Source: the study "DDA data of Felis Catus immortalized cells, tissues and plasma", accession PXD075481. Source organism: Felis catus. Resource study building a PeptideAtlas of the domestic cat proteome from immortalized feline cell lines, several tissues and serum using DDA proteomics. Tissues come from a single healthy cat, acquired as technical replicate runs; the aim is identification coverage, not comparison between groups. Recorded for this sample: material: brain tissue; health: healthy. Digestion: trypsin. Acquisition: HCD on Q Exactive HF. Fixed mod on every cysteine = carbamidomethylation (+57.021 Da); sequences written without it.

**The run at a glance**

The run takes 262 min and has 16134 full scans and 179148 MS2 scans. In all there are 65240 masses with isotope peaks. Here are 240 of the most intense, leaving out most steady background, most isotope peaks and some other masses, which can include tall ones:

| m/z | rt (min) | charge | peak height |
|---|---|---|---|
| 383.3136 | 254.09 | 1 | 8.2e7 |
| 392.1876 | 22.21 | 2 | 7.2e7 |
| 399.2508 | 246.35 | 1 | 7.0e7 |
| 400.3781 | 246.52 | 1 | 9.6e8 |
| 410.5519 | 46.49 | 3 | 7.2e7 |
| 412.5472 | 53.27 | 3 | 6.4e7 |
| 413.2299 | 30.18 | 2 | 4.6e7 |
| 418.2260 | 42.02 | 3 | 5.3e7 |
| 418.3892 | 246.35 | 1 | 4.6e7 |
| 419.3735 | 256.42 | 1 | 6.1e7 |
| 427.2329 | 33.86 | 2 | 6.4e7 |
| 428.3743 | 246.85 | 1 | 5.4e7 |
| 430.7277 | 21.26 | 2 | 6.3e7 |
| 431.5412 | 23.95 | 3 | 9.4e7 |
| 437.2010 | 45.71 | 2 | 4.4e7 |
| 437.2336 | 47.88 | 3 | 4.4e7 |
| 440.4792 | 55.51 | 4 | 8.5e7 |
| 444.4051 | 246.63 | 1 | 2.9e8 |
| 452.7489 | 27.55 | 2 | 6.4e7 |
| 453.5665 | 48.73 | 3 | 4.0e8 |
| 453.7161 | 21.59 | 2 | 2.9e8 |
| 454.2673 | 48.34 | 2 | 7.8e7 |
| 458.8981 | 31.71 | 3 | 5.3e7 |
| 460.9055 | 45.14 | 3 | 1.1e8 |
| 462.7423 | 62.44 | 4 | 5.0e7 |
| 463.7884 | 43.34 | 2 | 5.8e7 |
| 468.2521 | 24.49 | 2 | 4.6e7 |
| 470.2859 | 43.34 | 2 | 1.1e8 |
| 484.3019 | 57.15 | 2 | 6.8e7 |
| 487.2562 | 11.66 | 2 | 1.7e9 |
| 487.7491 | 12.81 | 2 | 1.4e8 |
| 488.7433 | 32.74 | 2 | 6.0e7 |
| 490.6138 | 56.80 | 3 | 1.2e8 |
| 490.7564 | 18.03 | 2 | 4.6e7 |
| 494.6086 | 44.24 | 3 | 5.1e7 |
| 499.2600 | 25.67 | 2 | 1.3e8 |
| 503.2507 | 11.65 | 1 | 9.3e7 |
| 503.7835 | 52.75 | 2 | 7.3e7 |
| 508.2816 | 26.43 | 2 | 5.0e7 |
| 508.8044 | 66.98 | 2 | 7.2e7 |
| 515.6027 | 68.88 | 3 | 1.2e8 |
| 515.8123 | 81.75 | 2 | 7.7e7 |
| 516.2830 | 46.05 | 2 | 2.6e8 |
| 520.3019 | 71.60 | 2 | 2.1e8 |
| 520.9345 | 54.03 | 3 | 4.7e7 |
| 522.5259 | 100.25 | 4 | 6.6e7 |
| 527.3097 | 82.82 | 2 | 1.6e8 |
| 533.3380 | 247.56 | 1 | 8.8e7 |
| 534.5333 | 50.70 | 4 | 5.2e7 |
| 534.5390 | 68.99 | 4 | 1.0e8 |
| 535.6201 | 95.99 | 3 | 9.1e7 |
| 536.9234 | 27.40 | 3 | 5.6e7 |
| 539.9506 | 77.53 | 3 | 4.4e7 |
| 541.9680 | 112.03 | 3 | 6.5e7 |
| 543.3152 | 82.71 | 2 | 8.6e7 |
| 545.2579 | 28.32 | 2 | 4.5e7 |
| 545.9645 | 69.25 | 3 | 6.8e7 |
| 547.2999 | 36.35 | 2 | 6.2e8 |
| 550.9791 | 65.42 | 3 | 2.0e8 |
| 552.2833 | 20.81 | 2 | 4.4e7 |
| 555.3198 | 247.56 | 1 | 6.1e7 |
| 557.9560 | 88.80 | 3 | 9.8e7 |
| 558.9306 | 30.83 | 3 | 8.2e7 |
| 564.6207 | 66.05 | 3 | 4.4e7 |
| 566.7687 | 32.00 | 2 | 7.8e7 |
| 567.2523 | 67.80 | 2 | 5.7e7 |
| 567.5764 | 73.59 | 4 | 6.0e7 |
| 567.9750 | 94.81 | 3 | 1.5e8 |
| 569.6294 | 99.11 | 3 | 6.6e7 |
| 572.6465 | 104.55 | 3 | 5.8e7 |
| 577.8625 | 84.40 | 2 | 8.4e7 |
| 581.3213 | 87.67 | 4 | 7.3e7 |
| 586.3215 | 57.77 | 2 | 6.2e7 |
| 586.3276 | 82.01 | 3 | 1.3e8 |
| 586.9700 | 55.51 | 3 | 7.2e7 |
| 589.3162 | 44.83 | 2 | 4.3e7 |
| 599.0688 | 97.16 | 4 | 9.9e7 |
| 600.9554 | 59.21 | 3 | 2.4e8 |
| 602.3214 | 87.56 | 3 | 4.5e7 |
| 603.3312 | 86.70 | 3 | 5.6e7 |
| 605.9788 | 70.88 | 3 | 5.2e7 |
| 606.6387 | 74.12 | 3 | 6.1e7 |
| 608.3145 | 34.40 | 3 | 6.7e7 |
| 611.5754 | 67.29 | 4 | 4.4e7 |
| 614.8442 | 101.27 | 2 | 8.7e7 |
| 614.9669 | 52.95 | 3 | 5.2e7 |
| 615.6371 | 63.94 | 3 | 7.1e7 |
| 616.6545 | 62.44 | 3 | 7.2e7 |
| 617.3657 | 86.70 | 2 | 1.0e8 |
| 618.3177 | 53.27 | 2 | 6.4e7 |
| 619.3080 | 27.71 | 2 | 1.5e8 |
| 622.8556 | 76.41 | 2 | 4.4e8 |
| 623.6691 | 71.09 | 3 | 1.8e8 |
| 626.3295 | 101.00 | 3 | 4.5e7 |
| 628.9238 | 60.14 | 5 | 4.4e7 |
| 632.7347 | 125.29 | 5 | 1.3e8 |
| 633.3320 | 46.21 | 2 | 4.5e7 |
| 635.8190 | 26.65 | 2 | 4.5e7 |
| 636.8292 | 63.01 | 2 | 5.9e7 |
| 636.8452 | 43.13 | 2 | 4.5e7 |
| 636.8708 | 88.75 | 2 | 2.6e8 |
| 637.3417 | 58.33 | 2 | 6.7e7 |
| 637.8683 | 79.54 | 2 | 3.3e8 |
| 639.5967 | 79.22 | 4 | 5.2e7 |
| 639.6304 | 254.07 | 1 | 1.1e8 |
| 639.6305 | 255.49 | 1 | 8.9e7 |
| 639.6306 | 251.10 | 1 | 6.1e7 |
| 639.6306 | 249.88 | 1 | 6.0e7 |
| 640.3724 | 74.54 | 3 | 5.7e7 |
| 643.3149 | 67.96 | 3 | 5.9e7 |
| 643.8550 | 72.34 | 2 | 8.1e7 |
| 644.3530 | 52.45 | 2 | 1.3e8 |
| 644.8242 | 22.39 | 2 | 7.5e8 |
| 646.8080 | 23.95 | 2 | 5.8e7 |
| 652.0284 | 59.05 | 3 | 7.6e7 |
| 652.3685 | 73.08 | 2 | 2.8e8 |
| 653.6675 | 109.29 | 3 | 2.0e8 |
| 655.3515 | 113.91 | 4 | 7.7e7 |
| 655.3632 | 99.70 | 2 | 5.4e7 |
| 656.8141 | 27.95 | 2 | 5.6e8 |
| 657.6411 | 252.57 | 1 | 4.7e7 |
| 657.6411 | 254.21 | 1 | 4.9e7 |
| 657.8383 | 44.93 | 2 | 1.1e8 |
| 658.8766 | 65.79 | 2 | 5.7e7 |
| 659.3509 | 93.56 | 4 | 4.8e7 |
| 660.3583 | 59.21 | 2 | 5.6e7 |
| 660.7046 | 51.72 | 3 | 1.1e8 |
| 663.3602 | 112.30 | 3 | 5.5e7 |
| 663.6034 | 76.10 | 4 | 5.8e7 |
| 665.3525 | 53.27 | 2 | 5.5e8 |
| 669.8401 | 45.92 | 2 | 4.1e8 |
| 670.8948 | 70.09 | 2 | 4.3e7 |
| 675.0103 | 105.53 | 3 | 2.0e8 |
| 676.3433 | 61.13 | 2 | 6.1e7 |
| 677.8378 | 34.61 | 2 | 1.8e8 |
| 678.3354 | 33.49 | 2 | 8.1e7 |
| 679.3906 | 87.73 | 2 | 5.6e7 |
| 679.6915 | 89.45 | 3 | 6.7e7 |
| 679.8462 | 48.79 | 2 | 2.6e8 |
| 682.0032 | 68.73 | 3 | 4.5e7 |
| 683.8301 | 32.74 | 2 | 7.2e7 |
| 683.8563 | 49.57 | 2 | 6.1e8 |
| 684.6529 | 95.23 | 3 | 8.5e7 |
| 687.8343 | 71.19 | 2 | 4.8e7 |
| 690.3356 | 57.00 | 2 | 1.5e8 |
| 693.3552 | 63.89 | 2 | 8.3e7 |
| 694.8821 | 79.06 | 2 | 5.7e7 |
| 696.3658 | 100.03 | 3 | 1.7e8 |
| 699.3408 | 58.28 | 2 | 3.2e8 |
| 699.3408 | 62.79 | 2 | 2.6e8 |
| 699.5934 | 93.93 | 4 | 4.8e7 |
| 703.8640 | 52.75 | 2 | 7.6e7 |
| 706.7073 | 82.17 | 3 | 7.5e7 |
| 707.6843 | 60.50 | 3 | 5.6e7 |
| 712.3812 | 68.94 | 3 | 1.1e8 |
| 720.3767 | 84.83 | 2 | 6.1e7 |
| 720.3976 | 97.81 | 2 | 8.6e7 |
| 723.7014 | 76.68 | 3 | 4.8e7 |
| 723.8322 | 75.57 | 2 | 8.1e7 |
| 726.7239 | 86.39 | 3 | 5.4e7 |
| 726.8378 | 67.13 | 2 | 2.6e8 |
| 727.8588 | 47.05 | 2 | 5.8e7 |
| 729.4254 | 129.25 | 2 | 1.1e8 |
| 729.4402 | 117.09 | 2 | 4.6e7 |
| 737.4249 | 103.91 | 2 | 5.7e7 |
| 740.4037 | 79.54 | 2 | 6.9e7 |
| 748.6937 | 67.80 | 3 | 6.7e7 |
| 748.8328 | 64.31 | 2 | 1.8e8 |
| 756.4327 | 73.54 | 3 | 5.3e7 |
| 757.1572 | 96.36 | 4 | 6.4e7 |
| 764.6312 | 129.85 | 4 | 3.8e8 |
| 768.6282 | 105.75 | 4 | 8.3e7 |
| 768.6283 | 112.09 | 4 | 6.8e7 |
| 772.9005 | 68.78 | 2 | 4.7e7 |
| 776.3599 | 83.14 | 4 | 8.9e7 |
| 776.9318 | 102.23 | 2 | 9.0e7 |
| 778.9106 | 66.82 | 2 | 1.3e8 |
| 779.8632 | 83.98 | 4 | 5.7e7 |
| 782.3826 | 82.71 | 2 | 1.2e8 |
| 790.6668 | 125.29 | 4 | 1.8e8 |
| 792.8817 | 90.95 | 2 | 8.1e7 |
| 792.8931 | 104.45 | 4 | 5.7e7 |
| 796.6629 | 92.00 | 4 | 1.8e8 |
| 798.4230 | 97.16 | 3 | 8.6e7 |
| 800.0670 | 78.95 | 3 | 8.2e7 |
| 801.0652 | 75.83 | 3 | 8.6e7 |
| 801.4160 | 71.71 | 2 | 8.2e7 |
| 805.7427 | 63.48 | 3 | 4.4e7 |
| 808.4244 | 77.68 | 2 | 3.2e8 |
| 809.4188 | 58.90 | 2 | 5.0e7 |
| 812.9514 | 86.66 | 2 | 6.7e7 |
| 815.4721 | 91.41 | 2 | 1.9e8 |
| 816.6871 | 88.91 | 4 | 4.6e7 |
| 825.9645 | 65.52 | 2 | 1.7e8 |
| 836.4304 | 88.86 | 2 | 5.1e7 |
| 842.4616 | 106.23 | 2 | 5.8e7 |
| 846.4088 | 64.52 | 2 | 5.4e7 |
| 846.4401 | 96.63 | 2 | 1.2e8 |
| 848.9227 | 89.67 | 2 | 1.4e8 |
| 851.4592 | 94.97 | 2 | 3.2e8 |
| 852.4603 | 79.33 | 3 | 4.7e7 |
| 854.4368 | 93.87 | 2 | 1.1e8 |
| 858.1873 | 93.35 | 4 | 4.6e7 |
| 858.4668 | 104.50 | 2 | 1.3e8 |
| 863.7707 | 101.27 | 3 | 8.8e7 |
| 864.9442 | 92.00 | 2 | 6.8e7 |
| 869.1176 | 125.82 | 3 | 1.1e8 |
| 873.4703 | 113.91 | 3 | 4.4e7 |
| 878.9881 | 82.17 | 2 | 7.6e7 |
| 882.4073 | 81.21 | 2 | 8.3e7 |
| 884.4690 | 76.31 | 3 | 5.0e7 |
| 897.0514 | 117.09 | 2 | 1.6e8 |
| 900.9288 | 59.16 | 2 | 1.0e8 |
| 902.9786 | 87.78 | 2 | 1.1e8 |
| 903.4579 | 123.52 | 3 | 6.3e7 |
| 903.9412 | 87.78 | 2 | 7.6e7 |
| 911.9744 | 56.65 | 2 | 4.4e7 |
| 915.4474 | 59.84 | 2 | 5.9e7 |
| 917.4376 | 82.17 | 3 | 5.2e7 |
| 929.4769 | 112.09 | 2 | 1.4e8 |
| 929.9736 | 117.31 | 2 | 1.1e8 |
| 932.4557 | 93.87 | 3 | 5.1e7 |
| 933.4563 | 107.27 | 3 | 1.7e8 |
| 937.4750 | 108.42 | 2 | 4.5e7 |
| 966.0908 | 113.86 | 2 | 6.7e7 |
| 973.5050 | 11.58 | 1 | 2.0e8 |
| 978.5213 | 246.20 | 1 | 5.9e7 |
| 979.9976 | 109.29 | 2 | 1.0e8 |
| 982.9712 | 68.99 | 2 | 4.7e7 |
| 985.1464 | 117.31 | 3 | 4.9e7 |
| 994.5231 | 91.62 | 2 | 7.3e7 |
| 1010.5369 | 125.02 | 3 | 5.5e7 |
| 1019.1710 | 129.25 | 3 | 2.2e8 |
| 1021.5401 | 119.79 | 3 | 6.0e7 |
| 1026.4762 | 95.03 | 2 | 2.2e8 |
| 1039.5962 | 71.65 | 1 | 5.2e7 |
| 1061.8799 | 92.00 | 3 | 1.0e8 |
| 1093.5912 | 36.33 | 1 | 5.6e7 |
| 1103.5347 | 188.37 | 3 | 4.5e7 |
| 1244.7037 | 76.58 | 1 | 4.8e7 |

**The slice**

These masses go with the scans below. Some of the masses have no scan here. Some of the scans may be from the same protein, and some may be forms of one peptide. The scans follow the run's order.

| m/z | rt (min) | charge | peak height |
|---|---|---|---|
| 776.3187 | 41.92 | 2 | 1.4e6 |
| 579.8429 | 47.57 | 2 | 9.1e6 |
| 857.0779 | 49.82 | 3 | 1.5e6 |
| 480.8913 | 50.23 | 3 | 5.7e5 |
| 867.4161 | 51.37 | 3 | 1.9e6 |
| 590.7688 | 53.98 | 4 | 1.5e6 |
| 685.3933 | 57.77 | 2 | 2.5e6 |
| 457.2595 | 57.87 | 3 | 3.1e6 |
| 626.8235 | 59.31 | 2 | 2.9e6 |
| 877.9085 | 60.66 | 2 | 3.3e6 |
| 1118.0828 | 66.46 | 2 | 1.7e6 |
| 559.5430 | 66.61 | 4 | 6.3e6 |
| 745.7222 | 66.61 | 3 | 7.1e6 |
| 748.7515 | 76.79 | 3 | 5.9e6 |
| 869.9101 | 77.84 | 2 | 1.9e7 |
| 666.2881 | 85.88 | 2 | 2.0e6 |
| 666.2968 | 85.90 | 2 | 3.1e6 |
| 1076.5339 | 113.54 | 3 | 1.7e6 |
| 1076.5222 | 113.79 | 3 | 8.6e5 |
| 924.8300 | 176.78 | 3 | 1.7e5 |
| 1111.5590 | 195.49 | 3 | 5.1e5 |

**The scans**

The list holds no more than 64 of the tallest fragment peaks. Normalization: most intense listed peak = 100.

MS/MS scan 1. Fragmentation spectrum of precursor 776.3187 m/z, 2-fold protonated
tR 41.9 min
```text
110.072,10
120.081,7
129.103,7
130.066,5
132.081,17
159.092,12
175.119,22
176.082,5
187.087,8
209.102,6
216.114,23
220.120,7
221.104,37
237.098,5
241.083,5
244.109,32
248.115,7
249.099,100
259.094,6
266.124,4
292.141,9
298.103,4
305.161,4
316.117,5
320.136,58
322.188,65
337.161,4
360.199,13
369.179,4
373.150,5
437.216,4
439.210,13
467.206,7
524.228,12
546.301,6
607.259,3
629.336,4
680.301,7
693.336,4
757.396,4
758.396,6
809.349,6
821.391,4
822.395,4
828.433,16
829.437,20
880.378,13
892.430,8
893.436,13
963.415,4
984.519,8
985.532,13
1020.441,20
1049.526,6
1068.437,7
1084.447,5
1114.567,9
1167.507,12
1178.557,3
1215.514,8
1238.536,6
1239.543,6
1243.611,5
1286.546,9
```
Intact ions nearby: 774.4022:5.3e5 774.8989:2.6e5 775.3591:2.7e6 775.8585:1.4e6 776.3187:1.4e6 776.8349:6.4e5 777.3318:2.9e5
Fragment ions: 175.119 is y1+, 322.188 is y2+, 437.216 is y3+, 680.301 is y5+, 809.349 is y6+, 880.378 is y7+, 1068.437 is y9+, 1215.514 is y10+, 1286.546 is y11+, 266.124 is b2+, 337.161 is b3+, 305.161 is y2-NH3+, 248.115 is b2-H2O+, 249.099 is b2-NH3+, 320.136 is b3-NH3+, 467.206 is b4-NH3+, 524.228 is b5-NH3+, 209.102 is HA internal, 110.072 is imm. H, 120.081 is imm. F
Best hit: QHAFGMAENEDFR
Probability correct: 90%
Likely co-fragmented peptide: GWEEGVAQM[Oxidation]SVGQR, 2+, precursor 775.36. Ions: 244.109 is b2+, 360.199 is y3+, 373.150 is b3+, 546.301 is y5+, 693.336 is y6+, 821.391 is y7+, 892.430 is y8+

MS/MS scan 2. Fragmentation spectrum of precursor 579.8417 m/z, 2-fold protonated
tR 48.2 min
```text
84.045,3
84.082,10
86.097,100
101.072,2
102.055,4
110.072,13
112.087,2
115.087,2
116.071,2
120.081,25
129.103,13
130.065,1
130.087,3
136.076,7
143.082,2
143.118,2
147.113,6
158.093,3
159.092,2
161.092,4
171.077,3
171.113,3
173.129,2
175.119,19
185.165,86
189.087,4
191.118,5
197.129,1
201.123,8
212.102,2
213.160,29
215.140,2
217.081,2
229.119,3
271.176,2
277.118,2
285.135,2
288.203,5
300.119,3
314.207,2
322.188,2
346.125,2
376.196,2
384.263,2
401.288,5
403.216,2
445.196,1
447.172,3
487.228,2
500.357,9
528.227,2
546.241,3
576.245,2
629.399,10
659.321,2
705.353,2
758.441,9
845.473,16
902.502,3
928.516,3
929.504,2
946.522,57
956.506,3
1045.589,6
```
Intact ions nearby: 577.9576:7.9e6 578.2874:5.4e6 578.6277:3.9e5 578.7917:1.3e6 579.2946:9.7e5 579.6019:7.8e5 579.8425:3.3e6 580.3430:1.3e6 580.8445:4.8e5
Fragment ions: 175.119 is y1+, 288.203 is y2+, 401.288 is y3+, 500.357 is y4+, 629.399 is y5+, 758.441 is y6+, 845.473 is y7+, 946.522 is y8+, 1045.589 is y9+, 213.160 is b2+, 314.207 is b3+, 659.321 is b6+, 158.093 is y1-NH3+, 271.176 is y2-NH3+, 384.263 is y3-NH3+, 928.516 is y8-H2O+, 185.165 is a2+, 161.092 is TS-CO internal, 171.077 is TS-H2O internal, 173.129 is VT-CO internal, 189.087 is TS internal, 201.123 is VT internal, 217.081 is SE internal, 229.119 is EV internal, 346.125 is SEE internal, 445.196 is SEEV internal, 447.172 is TSEE internal, 84.045 is imm. E-H2O, 86.097 is imm. L/I, 102.055 is imm. E, 112.087 is imm. R-NH3
Best hit: IVTSEEVILR
Probability correct: 99%

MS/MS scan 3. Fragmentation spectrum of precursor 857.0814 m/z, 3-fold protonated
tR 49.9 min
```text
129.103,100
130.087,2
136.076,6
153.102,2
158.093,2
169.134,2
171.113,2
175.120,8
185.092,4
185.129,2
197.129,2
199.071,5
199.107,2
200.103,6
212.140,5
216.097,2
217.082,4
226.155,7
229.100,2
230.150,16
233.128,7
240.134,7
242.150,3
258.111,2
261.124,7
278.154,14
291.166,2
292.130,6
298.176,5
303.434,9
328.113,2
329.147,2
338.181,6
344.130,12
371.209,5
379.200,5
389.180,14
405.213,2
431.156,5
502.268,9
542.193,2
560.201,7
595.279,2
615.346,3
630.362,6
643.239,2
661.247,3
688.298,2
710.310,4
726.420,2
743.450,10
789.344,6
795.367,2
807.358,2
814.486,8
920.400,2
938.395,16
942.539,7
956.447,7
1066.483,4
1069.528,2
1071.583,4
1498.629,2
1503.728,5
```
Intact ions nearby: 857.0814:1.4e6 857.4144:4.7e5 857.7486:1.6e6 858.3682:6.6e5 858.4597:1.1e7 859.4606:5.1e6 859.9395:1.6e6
Fragment ions: 278.154 is y2+, 379.200 is y3+, 595.279 is y5+, 710.310 is y6+, 938.395 is y8+, 1066.483 is y9+, 1498.629 is y13+, 226.155 is b2+, 630.362 is b5+, 743.450 is b6+, 814.486 is b7+, 942.539 is b8+, 1071.583 is b9+, 1503.728 is b13+, 261.124 is y2-NH3+, 920.400 is y8-H2O+, 371.209 is b3-H2O+, 726.420 is b6-NH3+, 329.147 is AQE internal, 344.130 is PMD internal, 389.180 is PYQ internal, 405.213 is YQL internal, 431.156 is PMDS internal, 502.268 is PYQL internal, 560.201 is PMDSE internal, 615.346 is PYQLI internal, 661.247 is PMDSET internal, 136.076 is imm. Y
Best hit: KPYQLIAQESESEKPMDSETKM
Probability correct: 99%

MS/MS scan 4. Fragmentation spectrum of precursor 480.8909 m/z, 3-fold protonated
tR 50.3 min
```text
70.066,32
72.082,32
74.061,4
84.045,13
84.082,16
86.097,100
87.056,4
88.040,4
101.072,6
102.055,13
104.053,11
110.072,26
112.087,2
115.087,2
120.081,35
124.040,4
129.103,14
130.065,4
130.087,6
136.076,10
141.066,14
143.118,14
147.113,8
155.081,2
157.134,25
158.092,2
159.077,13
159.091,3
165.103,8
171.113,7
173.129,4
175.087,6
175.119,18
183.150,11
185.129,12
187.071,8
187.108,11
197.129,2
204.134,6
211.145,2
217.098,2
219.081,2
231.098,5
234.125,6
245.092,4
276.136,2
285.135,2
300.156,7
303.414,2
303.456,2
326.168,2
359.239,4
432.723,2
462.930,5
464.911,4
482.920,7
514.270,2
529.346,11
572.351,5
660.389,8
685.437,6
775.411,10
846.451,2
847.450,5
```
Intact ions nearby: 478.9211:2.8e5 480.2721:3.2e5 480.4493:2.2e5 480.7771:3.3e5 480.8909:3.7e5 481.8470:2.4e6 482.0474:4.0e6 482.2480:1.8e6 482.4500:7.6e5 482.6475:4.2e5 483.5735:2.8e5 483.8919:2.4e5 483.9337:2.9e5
Fragment ions: 147.113 is y1+, 74.061 is y1++, 204.134 is y2+, 514.270 is y4+, 326.168 is y5++, 432.723 is y8++, 187.071 is b2+, 129.103 is y1-H2O+, 130.087 is y1-NH3+, 187.108 is y2-NH3+, 159.077 is a2+, 84.045 is imm. E-H2O, 84.082 is imm. K-NH3, 87.056 is imm. N, 102.055 is imm. E, 110.072 is imm. H, 120.081 is imm. F, 136.076 is imm. Y
Best hit: GENFEAAAHFYGK
Probability correct: 99%
Likely co-fragmented peptide: LADMGIAIR, 2+, precursor 480.27. Ions: 175.119 is y1+, 185.129 is b2+, 300.156 is b3+, 359.239 is y3+, 529.346 is y5+, 660.389 is y6+, 775.411 is y7+, 846.451 is y8+

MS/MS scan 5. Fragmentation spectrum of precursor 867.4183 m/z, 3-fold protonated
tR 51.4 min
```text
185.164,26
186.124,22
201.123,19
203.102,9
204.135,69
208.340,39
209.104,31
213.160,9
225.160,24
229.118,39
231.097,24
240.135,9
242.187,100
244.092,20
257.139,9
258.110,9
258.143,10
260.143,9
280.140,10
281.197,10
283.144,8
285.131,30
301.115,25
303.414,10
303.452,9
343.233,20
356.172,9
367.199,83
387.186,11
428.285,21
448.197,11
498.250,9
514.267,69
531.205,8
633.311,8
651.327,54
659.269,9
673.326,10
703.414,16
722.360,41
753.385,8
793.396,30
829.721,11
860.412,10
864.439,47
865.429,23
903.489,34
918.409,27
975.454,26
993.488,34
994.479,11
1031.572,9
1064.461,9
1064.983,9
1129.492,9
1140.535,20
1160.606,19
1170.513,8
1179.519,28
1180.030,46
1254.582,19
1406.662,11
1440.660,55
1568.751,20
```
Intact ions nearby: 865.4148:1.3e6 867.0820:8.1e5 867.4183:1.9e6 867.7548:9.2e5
Fragment ions: 204.135 is y2+, 367.199 is y3+, 514.267 is y4+, 651.327 is y5+, 722.360 is y6+, 793.396 is y7+, 864.439 is y8+, 993.488 is y9+, 1140.535 is y10+, 1254.582 is y11+, 1440.660 is y13+, 1568.751 is y14+, 1179.519 is y21++, 242.187 is b2+, 343.233 is b3+, 673.326 is b12++, 186.124 is y2-H2O+, 975.454 is y9-H2O+, 1170.513 is y21-H2O++, 225.160 is b2-NH3+, 203.102 is TE-CO internal, 209.104 is AH internal, 231.097 is TE internal, 244.092 is NE internal, 258.110 is EQ internal, 260.143 is MK internal, 280.140 is AAH internal, 301.115 is EGN internal, 356.172 is AHF internal, 448.197 is HFY internal, 1180.030 is y21++ isotope
Best hit: LKTEGNEQMKGENFEAAAHFYGK with an M+1 precursor
Probability correct: 45%
Also possible: LKTEGN[Deamidated]EQMKGENFEAAAHFYGK (45%); LKTEGNEQ[Deamidated]MKGENFEAAAHFYGK (5%)
A deamidated peptide is hard to tell from a heavier isotope of the unmodified one.

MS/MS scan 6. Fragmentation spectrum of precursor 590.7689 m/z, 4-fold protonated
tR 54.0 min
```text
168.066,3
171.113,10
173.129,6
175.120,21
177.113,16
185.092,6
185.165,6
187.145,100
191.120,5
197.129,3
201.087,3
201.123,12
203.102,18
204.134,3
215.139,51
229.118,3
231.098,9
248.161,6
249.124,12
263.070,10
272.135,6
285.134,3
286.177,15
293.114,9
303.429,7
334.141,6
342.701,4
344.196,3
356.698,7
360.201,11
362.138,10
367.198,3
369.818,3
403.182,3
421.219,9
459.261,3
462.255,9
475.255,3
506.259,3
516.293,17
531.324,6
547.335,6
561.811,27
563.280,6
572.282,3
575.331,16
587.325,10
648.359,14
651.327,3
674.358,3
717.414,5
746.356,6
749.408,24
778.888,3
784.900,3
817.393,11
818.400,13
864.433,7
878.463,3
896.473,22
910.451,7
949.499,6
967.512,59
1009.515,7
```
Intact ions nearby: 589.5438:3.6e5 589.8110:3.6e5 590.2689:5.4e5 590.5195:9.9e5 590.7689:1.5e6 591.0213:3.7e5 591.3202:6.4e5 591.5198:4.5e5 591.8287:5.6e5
Fragment ions: 204.134 is y2+, 367.198 is y3+, 651.327 is y5+, 864.433 is y8+, 231.098 is b2+, 249.124 is y4-NH3++, 203.102 is a2+
Best hit: TEGNEQMKGENFEAAAHFYGK with an M+2 precursor
Probability correct: 40%
Also possible: TEGNEQMKGEN[Deamidated]FEAAAHFYGK with an M+1 precursor (10%); TEGN[Deamidated]EQMKGENFEAAAHFYGK with an M+1 precursor (5%); something unlisted (45%)
A deamidated peptide is hard to tell from a heavier isotope of the unmodified one.

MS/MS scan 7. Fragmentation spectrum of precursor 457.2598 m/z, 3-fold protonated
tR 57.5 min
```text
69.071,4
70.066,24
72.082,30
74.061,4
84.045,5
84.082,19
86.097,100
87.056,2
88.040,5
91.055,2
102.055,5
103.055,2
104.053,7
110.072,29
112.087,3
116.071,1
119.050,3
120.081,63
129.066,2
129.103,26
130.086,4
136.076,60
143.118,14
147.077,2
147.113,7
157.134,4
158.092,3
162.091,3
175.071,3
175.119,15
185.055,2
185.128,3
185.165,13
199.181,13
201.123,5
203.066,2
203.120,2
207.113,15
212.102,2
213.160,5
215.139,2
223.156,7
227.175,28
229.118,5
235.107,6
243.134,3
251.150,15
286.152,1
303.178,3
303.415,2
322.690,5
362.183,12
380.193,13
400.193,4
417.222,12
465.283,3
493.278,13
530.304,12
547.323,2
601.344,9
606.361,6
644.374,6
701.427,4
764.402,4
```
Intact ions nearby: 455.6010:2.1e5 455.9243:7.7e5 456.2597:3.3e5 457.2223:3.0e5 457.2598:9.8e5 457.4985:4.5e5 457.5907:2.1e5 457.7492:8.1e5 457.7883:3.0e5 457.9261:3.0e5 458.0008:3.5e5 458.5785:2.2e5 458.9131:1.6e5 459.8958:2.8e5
Fragment ions: 175.119 is y1+, 303.178 is y2+, 417.222 is y3+, 530.304 is y4+, 601.344 is y5+, 764.402 is y6+, 251.150 is b2+, 380.193 is b3+, 493.278 is b4+, 606.361 is b5+, 158.092 is y1-NH3+, 286.152 is y2-NH3+, 400.193 is y3-NH3+, 362.183 is b3-H2O+, 223.156 is a2+, 465.283 is a4+, 157.134 is AI-CO internal, 185.128 is AI internal, 199.181 is II-CO internal, 207.113 is YA-CO internal, 215.139 is LE-CO internal, 227.175 is II internal, 235.107 is YA internal, 243.134 is LE internal, 84.045 is imm. E-H2O, 86.097 is imm. L/I, 87.056 is imm. N, 102.055 is imm. E, 110.072 is imm. H, 112.087 is imm. R-NH3, 136.076 is imm. Y
Best hit: HLEIIYAINQR
Probability correct: 99%

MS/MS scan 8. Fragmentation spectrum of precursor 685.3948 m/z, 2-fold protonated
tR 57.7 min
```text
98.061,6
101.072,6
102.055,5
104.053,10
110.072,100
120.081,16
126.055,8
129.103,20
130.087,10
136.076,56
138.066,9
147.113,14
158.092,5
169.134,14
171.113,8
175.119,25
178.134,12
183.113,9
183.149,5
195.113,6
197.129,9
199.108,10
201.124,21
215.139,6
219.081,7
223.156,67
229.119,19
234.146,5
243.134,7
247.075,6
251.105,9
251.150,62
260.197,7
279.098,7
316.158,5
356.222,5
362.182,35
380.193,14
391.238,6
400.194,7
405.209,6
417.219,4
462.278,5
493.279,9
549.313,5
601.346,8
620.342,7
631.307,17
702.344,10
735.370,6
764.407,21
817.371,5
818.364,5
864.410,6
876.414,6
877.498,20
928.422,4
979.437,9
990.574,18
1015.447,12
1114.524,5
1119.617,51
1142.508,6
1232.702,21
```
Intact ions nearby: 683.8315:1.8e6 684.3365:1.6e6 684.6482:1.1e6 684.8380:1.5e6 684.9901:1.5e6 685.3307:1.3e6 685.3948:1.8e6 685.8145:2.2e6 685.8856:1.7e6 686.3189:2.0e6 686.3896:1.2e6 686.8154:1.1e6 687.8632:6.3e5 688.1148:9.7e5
The same neutral mass as scan 7, at another charge and at about the same time. The peaks in common include that scan's b2+, b3+, b4+, y1+, y3+, y5+ and y6+.
Fragment ions: 175.119 is y1+, 417.219 is y3+, 601.346 is y5+, 764.407 is y6+, 877.498 is y7+, 990.574 is y8+, 1119.617 is y9+, 1232.702 is y10+, 251.150 is b2+, 380.193 is b3+, 493.279 is b4+, 158.092 is y1-NH3+, 400.194 is y3-NH3+, 362.182 is b3-H2O+, 223.156 is a2+, 215.139 is LE-CO internal, 243.134 is LE internal, 101.072 is imm. Q, 102.055 is imm. E, 110.072 is imm. H, 136.076 is imm. Y
Best hit: HLEIIYAINQR
Probability correct: 99%

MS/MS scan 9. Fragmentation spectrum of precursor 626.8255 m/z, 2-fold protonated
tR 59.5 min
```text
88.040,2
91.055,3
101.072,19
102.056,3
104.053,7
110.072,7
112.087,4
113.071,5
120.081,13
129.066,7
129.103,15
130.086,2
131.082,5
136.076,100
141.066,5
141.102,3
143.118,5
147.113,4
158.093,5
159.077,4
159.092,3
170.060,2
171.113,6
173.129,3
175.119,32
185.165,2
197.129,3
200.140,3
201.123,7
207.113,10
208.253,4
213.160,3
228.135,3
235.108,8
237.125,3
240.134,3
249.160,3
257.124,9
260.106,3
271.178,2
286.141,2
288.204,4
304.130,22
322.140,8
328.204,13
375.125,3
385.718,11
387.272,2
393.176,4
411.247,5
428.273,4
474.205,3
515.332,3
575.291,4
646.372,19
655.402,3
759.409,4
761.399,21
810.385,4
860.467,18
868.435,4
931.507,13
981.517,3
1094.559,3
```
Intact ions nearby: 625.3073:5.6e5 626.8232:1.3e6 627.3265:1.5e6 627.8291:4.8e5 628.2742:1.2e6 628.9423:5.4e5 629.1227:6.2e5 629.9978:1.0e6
Fragment ions: 175.119 is y1+, 288.204 is y2+, 387.272 is y3+, 515.332 is y4+, 646.372 is y5+, 761.399 is y6+, 860.467 is y7+, 931.507 is y8+, 1094.559 is y9+, 159.077 is b2+, 322.140 is b3+, 393.176 is b4+, 158.093 is y1-NH3+, 271.178 is y2-NH3+, 141.066 is b2-H2O+, 304.130 is b3-H2O+, 131.082 is a2+, 143.118 is AV-CO internal, 171.113 is AV internal, 185.165 is VL-CO internal, 200.140 is QV-CO internal, 207.113 is YA-CO internal, 213.160 is VL internal, 228.135 is QV internal, 235.108 is YA internal, 260.106 is MQ internal, 286.141 is AVD internal, 474.205 is VDMQ internal, 88.040 is imm. D, 101.072 is imm. Q, 104.053 is imm. M, 112.087 is imm. R-NH3, 136.076 is imm. Y
Best hit: GTYAVDMQVLR
Probability correct: 99%

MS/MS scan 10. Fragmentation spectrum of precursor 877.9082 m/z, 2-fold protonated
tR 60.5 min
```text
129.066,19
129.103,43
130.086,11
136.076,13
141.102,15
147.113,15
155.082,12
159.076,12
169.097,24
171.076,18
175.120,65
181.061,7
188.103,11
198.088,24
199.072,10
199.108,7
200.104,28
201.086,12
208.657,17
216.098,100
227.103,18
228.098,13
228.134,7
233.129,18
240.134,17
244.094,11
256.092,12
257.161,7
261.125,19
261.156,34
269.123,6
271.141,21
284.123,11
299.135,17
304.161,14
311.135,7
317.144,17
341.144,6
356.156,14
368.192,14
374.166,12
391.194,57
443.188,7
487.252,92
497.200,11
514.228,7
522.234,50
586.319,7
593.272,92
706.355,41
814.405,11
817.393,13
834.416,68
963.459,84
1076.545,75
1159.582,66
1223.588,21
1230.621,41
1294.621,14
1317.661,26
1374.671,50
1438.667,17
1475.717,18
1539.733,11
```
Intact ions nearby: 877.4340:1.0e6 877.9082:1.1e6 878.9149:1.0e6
Fragment ions: 175.120 is y1+, 304.161 is y2+, 391.194 is y3+, 522.234 is y4+, 593.272 is y5+, 706.355 is y6+, 834.416 is y7+, 963.459 is y8+, 1076.545 is y9+, 1223.588 is y10+, 1294.621 is y11+, 1438.667 is y13+, 1539.733 is y14+, 216.098 is b2+, 317.144 is b3+, 374.166 is b4+, 817.393 is y7-NH3+, 1159.582 is y10-CH4SO+, 1230.621 is y11-CH4SO+, 1374.671 is y13-CH4SO+, 1475.717 is y14-CH4SO+, 198.088 is b2-H2O+, 199.072 is b2-NH3+, 299.135 is b3-H2O+, 356.156 is b4-H2O+, 443.188 is b5-H2O+, 514.228 is b6-H2O+, 188.103 is a2+, 159.076 is TG internal
Best hit: TNTGSAM[Oxidation]LEQIAMSER
Probability correct: 99%

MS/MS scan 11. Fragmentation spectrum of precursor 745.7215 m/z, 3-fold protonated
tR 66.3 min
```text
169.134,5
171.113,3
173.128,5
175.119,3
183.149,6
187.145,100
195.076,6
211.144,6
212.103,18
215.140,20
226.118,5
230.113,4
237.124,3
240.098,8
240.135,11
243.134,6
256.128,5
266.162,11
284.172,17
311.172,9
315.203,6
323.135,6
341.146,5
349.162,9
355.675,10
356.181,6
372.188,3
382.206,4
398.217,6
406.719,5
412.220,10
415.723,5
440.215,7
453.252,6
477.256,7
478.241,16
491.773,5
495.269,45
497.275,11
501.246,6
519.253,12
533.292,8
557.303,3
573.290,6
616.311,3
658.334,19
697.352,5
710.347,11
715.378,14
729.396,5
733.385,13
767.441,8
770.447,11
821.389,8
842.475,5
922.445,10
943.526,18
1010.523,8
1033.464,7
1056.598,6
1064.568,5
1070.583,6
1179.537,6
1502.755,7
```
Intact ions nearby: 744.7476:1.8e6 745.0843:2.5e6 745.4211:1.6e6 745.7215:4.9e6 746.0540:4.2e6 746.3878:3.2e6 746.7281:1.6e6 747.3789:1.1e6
Fragment ions: 284.172 is y2+, 398.217 is y3+, 495.269 is y4+, 658.334 is y5+, 821.389 is y6+, 922.445 is y7+, 1179.537 is y9+, 1502.755 is y12+, 215.140 is b2+, 733.385 is b7+, 415.723 is b8++, 943.526 is b9+, 1056.598 is b10+, 266.162 is y2-H2O+, 477.256 is y4-H2O+, 478.241 is y4-NH3+, 1033.464 is y8-NH3+, 311.172 is b4-H2O+, 440.215 is b5-H2O+, 715.378 is b7-H2O+, 406.719 is b8-H2O++, 187.145 is a2+, 171.113 is LG internal, 183.149 is PL-CO internal, 211.144 is PL internal, 212.103 is PN internal, 230.113 is QT internal, 243.134 is IE internal, 349.162 is PNH internal, 372.188 is GGEK internal
Best hit: TLGGEKFPLIEQTYYPNHK
Probability correct: 99%

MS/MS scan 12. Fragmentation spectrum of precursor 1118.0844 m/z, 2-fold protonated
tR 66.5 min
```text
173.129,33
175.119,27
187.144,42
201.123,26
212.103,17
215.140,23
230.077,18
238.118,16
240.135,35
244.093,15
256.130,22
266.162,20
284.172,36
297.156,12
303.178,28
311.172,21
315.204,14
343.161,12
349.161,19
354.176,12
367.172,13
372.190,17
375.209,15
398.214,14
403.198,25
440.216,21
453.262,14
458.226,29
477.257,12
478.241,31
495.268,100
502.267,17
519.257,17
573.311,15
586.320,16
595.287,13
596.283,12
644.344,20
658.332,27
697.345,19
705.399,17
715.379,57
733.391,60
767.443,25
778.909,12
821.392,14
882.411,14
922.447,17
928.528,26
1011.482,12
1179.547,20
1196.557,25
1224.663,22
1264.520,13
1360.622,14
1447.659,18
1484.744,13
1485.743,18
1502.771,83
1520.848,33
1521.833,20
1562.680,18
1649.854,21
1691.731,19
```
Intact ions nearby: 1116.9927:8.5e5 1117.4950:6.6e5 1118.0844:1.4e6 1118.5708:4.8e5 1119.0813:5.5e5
The same neutral mass as scan 11, at another charge and at about the same time. Shared peaks include that scan's y2+, y3+, y4+, y5+, y6+, y7+, y9+ and y12+.
Fragment ions: 284.172 is y2+, 398.214 is y3+, 495.268 is y4+, 658.332 is y5+, 821.392 is y6+, 922.447 is y7+, 1179.547 is y9+, 1502.771 is y12+, 1649.854 is y13+, 215.140 is b2+, 458.226 is b5+, 586.320 is b6+, 733.391 is b7+, 266.162 is y2-H2O+, 477.257 is y4-H2O+, 478.241 is y4-NH3+, 1484.744 is y12-H2O+, 1485.743 is y12-NH3+, 311.172 is b4-H2O+, 440.216 is b5-H2O+, 715.379 is b7-H2O+, 187.144 is a2+, 705.399 is a7+, 212.103 is PN internal, 244.093 is GGE internal, 349.161 is PNH internal, 372.190 is GGEK internal, 502.267 is EKFP internal
Best hit: TLGGEKFPLIEQTYYPNHK
Probability correct: 99%

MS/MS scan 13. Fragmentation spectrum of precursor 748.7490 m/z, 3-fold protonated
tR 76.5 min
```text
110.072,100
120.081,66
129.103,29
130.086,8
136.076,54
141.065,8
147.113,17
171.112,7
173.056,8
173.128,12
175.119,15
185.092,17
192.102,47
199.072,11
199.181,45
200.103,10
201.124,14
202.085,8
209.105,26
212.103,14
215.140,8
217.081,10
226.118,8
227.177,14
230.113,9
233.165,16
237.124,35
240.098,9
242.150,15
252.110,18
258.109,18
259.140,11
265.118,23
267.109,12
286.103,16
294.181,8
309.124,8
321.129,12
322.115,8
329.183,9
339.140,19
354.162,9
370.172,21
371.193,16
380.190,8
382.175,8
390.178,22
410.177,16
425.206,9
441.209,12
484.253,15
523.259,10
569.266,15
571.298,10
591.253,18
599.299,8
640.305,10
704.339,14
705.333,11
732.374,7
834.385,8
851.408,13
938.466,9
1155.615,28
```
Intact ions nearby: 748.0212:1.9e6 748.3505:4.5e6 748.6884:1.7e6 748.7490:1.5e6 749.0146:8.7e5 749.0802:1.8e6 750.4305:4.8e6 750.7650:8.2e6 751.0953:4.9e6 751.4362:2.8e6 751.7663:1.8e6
Fragment ions: 147.113 is y1+, 484.253 is y4+, 1155.615 is y10+, 732.374 is y13++, 227.177 is b2+, 129.103 is y1-H2O+, 130.086 is y1-NH3+, 201.124 is y2-NH3+, 329.183 is y3-H2O+, 199.181 is a2+, 242.150 is ALG internal, 371.193 is LQE internal, 110.072 is imm. H, 120.081 is imm. F
Best hit: ILQEIALGNHPFSQVLHEAK
Probability correct: 90%
Likely co-fragmented peptide: YTPSGQAGAAASESLFISNHAY, 3+, precursor 748.02. Ions: 265.118 is b2+, 390.178 is y3+, 591.253 is y5+, 704.339 is y6+, 851.408 is y7+

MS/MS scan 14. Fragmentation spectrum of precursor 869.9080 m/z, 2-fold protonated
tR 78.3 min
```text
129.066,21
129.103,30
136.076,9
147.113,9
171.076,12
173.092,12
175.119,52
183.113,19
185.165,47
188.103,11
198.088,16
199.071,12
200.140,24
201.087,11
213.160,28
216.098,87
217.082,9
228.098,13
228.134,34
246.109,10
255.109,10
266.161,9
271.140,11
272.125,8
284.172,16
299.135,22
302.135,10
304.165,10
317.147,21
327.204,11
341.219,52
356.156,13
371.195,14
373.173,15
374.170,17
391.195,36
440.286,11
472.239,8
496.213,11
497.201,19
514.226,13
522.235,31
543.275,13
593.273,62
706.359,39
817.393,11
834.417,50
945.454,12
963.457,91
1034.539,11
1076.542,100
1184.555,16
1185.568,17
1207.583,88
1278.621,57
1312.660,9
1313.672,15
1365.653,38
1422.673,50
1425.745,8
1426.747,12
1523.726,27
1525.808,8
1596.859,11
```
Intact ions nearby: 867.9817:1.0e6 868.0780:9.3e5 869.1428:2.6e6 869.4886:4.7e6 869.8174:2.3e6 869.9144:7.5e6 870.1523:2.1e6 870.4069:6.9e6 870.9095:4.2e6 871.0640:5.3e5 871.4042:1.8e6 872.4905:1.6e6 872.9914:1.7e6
Relative to scan 10, the neutral mass is about 16.00 Da lighter. Shared peaks include scan 10's y2+, y3+, y4+, y5+, y6+, y7+, y8+ and y9+. Moved by the same mass: that scan's y10+ to 1207.583, y11+ to 1278.621, y13+ to 1422.673, y14+ to 1523.726.
Fragment ions: 175.119 is y1+, 304.165 is y2+, 391.195 is y3+, 522.235 is y4+, 593.273 is y5+, 706.359 is y6+, 834.417 is y7+, 963.457 is y8+, 1076.542 is y9+, 1207.583 is y10+, 1278.621 is y11+, 1365.653 is y12+, 1422.673 is y13+, 1523.726 is y14+, 216.098 is b2+, 317.147 is b3+, 374.170 is b4+, 817.393 is y7-NH3+, 945.454 is y8-H2O+, 198.088 is b2-H2O+, 199.071 is b2-NH3+, 299.135 is b3-H2O+, 356.156 is b4-H2O+, 514.226 is b6-H2O+, 188.103 is a2+, 217.082 is SE internal, 228.098 is TGS-H2O internal, 246.109 is TGS internal, 371.195 is LEQ internal
Best hit: TNTGSAMLEQIAMSER
Probability correct: 99%
Likely co-fragmented peptide: IVQVVTAEAVAVLKGEQEKEAEHK, 3+, precursor 869.14. Ions: 147.113 is y1+, 213.160 is b2+, 284.172 is y2+, 341.219 is b3+, 440.286 is b4+, 1184.555 is y10+, 1312.660 is y11+, 1425.745 is y12+

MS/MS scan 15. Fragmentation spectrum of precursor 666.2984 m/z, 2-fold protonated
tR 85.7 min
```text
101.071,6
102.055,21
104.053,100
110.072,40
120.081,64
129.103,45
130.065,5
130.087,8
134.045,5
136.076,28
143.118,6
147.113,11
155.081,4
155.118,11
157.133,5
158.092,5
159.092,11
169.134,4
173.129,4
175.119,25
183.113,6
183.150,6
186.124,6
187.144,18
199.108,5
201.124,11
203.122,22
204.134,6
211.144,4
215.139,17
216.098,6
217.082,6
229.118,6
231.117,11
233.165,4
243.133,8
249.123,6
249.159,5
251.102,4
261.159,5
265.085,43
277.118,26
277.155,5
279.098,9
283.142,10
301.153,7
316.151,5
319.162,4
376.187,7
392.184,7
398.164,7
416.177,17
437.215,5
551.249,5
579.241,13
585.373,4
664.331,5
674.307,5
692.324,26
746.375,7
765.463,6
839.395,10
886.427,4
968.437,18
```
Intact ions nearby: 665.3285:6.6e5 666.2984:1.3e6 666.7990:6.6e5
Fragment ions: 134.045 is y1+, 265.085 is y2+, 301.153 is b3+, 416.177 is b4+, 579.241 is b5+, 692.324 is b6+, 839.395 is b7+, 968.437 is b8+, 283.142 is b3-H2O+, 398.164 is b4-H2O+, 551.249 is a5+, 664.331 is a6+, 186.124 is GK internal, 201.124 is EV-CO internal, 203.122 is VM-CO internal, 229.118 is EV internal, 231.117 is VM internal, 233.165 is IF-CO internal, 249.123 is FE-CO internal, 249.159 is YI-CO internal, 251.102 is DY-CO internal, 261.159 is IF internal, 277.118 is FE internal, 277.155 is YI internal, 279.098 is DY internal, 376.187 is FEV internal, 392.184 is DYI internal, 102.055 is imm. E, 104.053 is imm. M, 120.081 is imm. F, 136.076 is imm. Y
Best hit: DGKDYIFEVMD
Probability correct: 99%

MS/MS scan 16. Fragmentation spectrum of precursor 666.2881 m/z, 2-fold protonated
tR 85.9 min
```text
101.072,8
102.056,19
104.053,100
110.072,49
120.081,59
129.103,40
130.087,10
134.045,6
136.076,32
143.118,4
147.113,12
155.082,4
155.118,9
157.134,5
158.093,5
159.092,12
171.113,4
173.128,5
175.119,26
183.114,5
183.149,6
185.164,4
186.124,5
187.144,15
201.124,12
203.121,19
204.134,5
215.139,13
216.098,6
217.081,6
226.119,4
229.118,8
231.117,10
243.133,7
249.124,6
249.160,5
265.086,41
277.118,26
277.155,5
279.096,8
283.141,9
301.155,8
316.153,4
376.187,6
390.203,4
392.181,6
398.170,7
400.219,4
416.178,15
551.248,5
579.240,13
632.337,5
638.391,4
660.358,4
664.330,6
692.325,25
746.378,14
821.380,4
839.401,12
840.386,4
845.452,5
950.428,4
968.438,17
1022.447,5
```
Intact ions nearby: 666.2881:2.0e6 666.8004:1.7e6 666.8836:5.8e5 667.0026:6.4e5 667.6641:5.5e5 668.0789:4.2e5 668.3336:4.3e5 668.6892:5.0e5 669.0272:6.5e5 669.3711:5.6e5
The same precursor as scan 15 and at about the same time. The peaks in common include scan 15's b3+, b4+, b5+, b6+, b7+, b8+, y1+ and y2+.
Fragment ions: 134.045 is y1+, 265.086 is y2+, 301.155 is b3+, 416.178 is b4+, 579.240 is b5+, 692.325 is b6+, 839.401 is b7+, 968.438 is b8+, 283.141 is b3-H2O+, 398.170 is b4-H2O+, 821.380 is b7-H2O+, 950.428 is b8-H2O+, 551.248 is a5+, 664.330 is a6+, 186.124 is GK internal, 201.124 is EV-CO internal, 203.121 is VM-CO internal, 229.118 is EV internal, 231.117 is VM internal, 249.124 is FE-CO internal, 249.160 is YI-CO internal, 277.118 is FE internal, 277.155 is YI internal, 279.096 is DY internal, 376.187 is FEV internal, 390.203 is IFE internal, 392.181 is DYI internal, 102.056 is imm. E, 104.053 is imm. M, 120.081 is imm. F, 136.076 is imm. Y
Best hit: DGKDYIFEVMD
Probability correct: 99%

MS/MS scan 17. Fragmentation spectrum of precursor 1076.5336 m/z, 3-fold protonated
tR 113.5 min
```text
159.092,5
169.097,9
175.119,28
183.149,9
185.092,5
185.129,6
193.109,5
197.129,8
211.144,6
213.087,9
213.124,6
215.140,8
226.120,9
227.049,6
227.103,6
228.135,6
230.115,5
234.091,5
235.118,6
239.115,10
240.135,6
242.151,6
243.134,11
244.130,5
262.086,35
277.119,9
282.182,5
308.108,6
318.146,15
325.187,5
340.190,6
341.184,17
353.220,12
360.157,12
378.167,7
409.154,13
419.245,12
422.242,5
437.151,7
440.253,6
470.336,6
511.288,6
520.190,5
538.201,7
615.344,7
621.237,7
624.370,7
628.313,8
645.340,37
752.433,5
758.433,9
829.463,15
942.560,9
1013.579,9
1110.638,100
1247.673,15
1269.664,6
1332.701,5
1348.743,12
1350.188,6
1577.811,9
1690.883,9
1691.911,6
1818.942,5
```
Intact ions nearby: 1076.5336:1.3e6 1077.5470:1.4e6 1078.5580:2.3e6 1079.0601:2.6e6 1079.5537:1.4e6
Fragment ions: 175.119 is y1+, 419.245 is y3+, 645.340 is y5+, 758.433 is y6+, 829.463 is y7+, 942.560 is y8+, 1013.579 is y9+, 1110.638 is y10+, 1348.743 is y12+, 1577.811 is y14+, 1690.883 is y15+, 1818.942 is y16+, 262.086 is b2+, 409.154 is b3+, 538.201 is b4+, 628.313 is y5-NH3+, 615.344 is y11-H2O++, 520.190 is b4-H2O+, 621.237 is b5-H2O+, 234.091 is a2+, 169.097 is PA internal, 183.149 is IP-CO internal, 185.092 is PD-CO internal, 185.129 is AI internal, 211.144 is IP internal, 213.087 is PD internal, 215.140 is EL-CO internal, 227.103 is PE internal, 228.135 is LN internal, 235.118 is HP internal, 239.115 is TH internal, 242.151 is IQ internal, 243.134 is EL internal, 244.130 is DK internal, 277.119 is FE internal, 282.182 is PAL internal, 308.108 is CF internal, 340.190 is IPE internal, 341.184 is PDK internal, 353.220 is PALA internal, 360.157 is FPD internal, 378.167 is FET internal, 437.151 is CFE internal, 440.253 is PDKV internal, 511.288 is PDKVA internal, 624.370 is PDKVAI internal
Best hit: TCFETFPDKVAIQLNDTHPALAIPELMR
Probability correct: 99%

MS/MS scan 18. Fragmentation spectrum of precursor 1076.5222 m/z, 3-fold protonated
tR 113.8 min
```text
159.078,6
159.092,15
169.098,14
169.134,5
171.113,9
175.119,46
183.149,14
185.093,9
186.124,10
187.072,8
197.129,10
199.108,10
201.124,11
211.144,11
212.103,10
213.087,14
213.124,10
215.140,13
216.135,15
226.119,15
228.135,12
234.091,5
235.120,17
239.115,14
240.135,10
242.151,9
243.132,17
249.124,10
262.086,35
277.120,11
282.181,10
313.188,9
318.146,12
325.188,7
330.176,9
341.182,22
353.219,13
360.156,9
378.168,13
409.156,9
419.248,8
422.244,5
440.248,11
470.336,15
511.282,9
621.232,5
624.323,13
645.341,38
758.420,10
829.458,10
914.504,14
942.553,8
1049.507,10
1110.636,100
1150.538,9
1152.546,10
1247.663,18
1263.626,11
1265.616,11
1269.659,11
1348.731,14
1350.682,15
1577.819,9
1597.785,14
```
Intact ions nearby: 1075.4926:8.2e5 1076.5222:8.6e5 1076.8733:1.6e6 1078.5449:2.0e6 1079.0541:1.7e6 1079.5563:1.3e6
The same precursor as scan 17 and at about the same time. Shared peaks include that scan's y3+, y5+, y6+, y7+, y8+, y10+, y12+ and y14+.
Fragment ions: 175.119 is y1+, 419.248 is y3+, 645.341 is y5+, 758.420 is y6+, 829.458 is y7+, 942.553 is y8+, 1110.636 is y10+, 1348.731 is y12+, 1577.819 is y14+, 262.086 is b2+, 409.156 is b3+, 621.232 is b5-H2O+, 234.091 is a2+, 282.181 is PAL internal, 313.188 is AIQ internal, 341.182 is PDK internal, 353.219 is PALA internal, 360.156 is FPD internal, 378.168 is FET internal, 440.248 is PDKV internal
Best hit: TCFETFPDKVAIQLNDTHPALAIPELMR
Probability correct: 90%

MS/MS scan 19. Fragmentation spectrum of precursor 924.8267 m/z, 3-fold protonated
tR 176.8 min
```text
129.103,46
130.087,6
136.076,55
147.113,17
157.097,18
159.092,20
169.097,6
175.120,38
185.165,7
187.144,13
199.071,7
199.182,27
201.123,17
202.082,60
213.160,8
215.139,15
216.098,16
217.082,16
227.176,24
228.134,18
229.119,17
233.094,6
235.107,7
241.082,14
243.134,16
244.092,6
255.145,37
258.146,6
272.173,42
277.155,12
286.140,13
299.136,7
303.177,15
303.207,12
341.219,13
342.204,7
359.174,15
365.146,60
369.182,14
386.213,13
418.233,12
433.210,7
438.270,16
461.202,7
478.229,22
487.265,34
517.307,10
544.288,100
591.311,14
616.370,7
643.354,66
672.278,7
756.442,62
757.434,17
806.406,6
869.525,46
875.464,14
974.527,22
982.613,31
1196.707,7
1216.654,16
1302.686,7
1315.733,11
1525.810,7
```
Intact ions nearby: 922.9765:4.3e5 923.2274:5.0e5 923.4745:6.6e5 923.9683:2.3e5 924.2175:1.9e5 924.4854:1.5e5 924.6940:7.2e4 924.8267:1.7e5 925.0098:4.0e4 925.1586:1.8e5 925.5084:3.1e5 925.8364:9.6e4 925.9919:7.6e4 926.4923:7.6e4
Fragment ions: 175.120 is y1+, 272.173 is y2+, 386.213 is y3+, 487.265 is y4+, 544.288 is y5+, 643.354 is y6+, 756.442 is y7+, 869.525 is y8+, 982.613 is y9+, 1196.707 is y11+, 1525.810 is y14+, 202.082 is b2+, 365.146 is b3+, 478.229 is b4+, 591.311 is b5+, 806.406 is b7+, 255.145 is y2-NH3+, 369.182 is y3-NH3+, 461.202 is b4-NH3+, 129.103 is GV-CO internal, 157.097 is GV internal, 185.165 is VL-CO internal, 187.144 is TI-CO internal, 199.182 is LL-CO internal, 201.123 is VE-CO internal, 213.160 is VL internal, 215.139 is TI internal, 216.098 is NT internal, 227.176 is LL internal, 228.134 is LN internal, 229.119 is VE internal, 258.146 is VGT internal, 277.155 is YL internal, 286.140 is GVE internal, 341.219 is LLN internal, 136.076 is imm. Y
Best hit: SNYLLNTTIAGVEEADVLLLVGTNPR
Probability correct: 99%

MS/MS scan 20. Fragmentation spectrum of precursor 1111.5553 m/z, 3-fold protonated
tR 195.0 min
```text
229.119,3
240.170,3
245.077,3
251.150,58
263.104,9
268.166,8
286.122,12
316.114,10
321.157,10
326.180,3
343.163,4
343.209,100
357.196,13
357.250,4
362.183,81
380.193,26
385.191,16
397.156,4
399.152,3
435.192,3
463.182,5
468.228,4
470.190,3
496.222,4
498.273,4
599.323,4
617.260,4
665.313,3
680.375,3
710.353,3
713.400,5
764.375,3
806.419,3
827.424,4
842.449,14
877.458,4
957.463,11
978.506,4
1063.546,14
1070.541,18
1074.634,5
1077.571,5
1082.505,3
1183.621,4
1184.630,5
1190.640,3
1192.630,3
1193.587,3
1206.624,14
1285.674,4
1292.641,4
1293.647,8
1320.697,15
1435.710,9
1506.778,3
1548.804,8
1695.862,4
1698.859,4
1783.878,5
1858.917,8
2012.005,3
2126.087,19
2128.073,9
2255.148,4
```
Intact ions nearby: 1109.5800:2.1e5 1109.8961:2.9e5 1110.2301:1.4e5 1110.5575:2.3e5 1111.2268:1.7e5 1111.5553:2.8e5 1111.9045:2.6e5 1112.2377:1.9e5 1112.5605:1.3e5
Fragment ions: no assignments
Best hit: unknown
Some peaks fit a peptide that may have been co-isolated: HLEPGMVLTVEPGIYFIDHLLDEALADPAR, 3+, precursor 1111.23. Ions: 251.150 is b2+, 343.209 is y3+, 380.193 is b3+, 764.375 is b7+, 877.458 is b8+, 957.463 is y9+, 978.506 is b9+, 1070.541 is y10+, 1077.571 is b10+, 1206.624 is b11+, 1320.697 is y12+, 1435.710 is y13+, 1548.804 is y14+, 1695.862 is y15+, 2126.087 is y19+, 2255.148 is y20+

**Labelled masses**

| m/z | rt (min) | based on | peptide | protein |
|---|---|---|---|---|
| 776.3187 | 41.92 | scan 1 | QHAFGMAENEDFR | SYN2 |
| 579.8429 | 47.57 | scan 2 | IVTSEEVILR | NPTN |
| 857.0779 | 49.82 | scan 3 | KPYQLIAQESESEKPMDSETKM | SLC1A3 |
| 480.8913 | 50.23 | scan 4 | GENFEAAAHFYGK | SGTA |
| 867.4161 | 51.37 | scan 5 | LKTEGNEQMKGENFEAAAHFYGK with an M+1 precursor (uncertain) | SGTA |
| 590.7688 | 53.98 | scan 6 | TEGNEQMKGENFEAAAHFYGK with an M+2 precursor (only a guess) | SGTA, if the peptide is right |
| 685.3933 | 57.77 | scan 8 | HLEIIYAINQR | PYGL |
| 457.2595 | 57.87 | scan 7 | HLEIIYAINQR | PYGL |
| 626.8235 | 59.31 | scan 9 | GTYAVDMQVLR | SYN2 |
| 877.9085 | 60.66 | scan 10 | TNTGSAM[Oxidation]LEQIAMSER | SYN2 |
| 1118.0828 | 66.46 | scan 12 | TLGGEKFPLIEQTYYPNHK | SYN2 |
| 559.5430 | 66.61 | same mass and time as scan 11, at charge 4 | TLGGEKFPLIEQTYYPNHK | SYN2 |
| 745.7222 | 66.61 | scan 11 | TLGGEKFPLIEQTYYPNHK | SYN2 |
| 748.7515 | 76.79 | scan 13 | ILQEIALGNHPFSQVLHEAK | NDUFS1 |
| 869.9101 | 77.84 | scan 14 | TNTGSAMLEQIAMSER | SYN2 |
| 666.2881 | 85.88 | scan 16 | DGKDYIFEVMD | SYN2 |
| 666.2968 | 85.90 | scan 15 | DGKDYIFEVMD | SYN2 |
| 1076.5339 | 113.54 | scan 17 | TCFETFPDKVAIQLNDTHPALAIPELMR | PYGL |
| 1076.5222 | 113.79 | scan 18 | TCFETFPDKVAIQLNDTHPALAIPELMR | PYGL |
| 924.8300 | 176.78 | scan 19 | SNYLLNTTIAGVEEADVLLLVGTNPR | NDUFS1 |
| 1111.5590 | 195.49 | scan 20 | unassigned | - |

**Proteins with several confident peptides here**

- Scans 1, 9, 10, 11, 12, 14, 15 and 16: 5 peptides of Synapsin II (SYN2, A0ABI7WQI1). These scans cover residues 164-174, 192-204, 243-261, 342-357 and 384-394 of its 551 residues.
- Scans 4 and 5: 2 peptides of Small glutamine-rich tetratricopeptide repeat-containing protein alpha (SGTA, M3WN94). These scans cover residues 115-137 of its 334 residues. Scan 6 may belong here too.
- Scans 7, 8, 17 and 18: 2 peptides of Alpha-1,4 glucan phosphorylase (PYGL, A0ABI7VWS2). These scans cover residues 355-382 and 430-440 of its 873 residues.
- Scans 13 and 19: 2 peptides of NADH-ubiquinone oxidoreductase 75 kDa subunit, mitochondrial (NDUFS1, A0ABI7ZB33). These scans cover residues 347-372 and 415-434 of its 691 residues.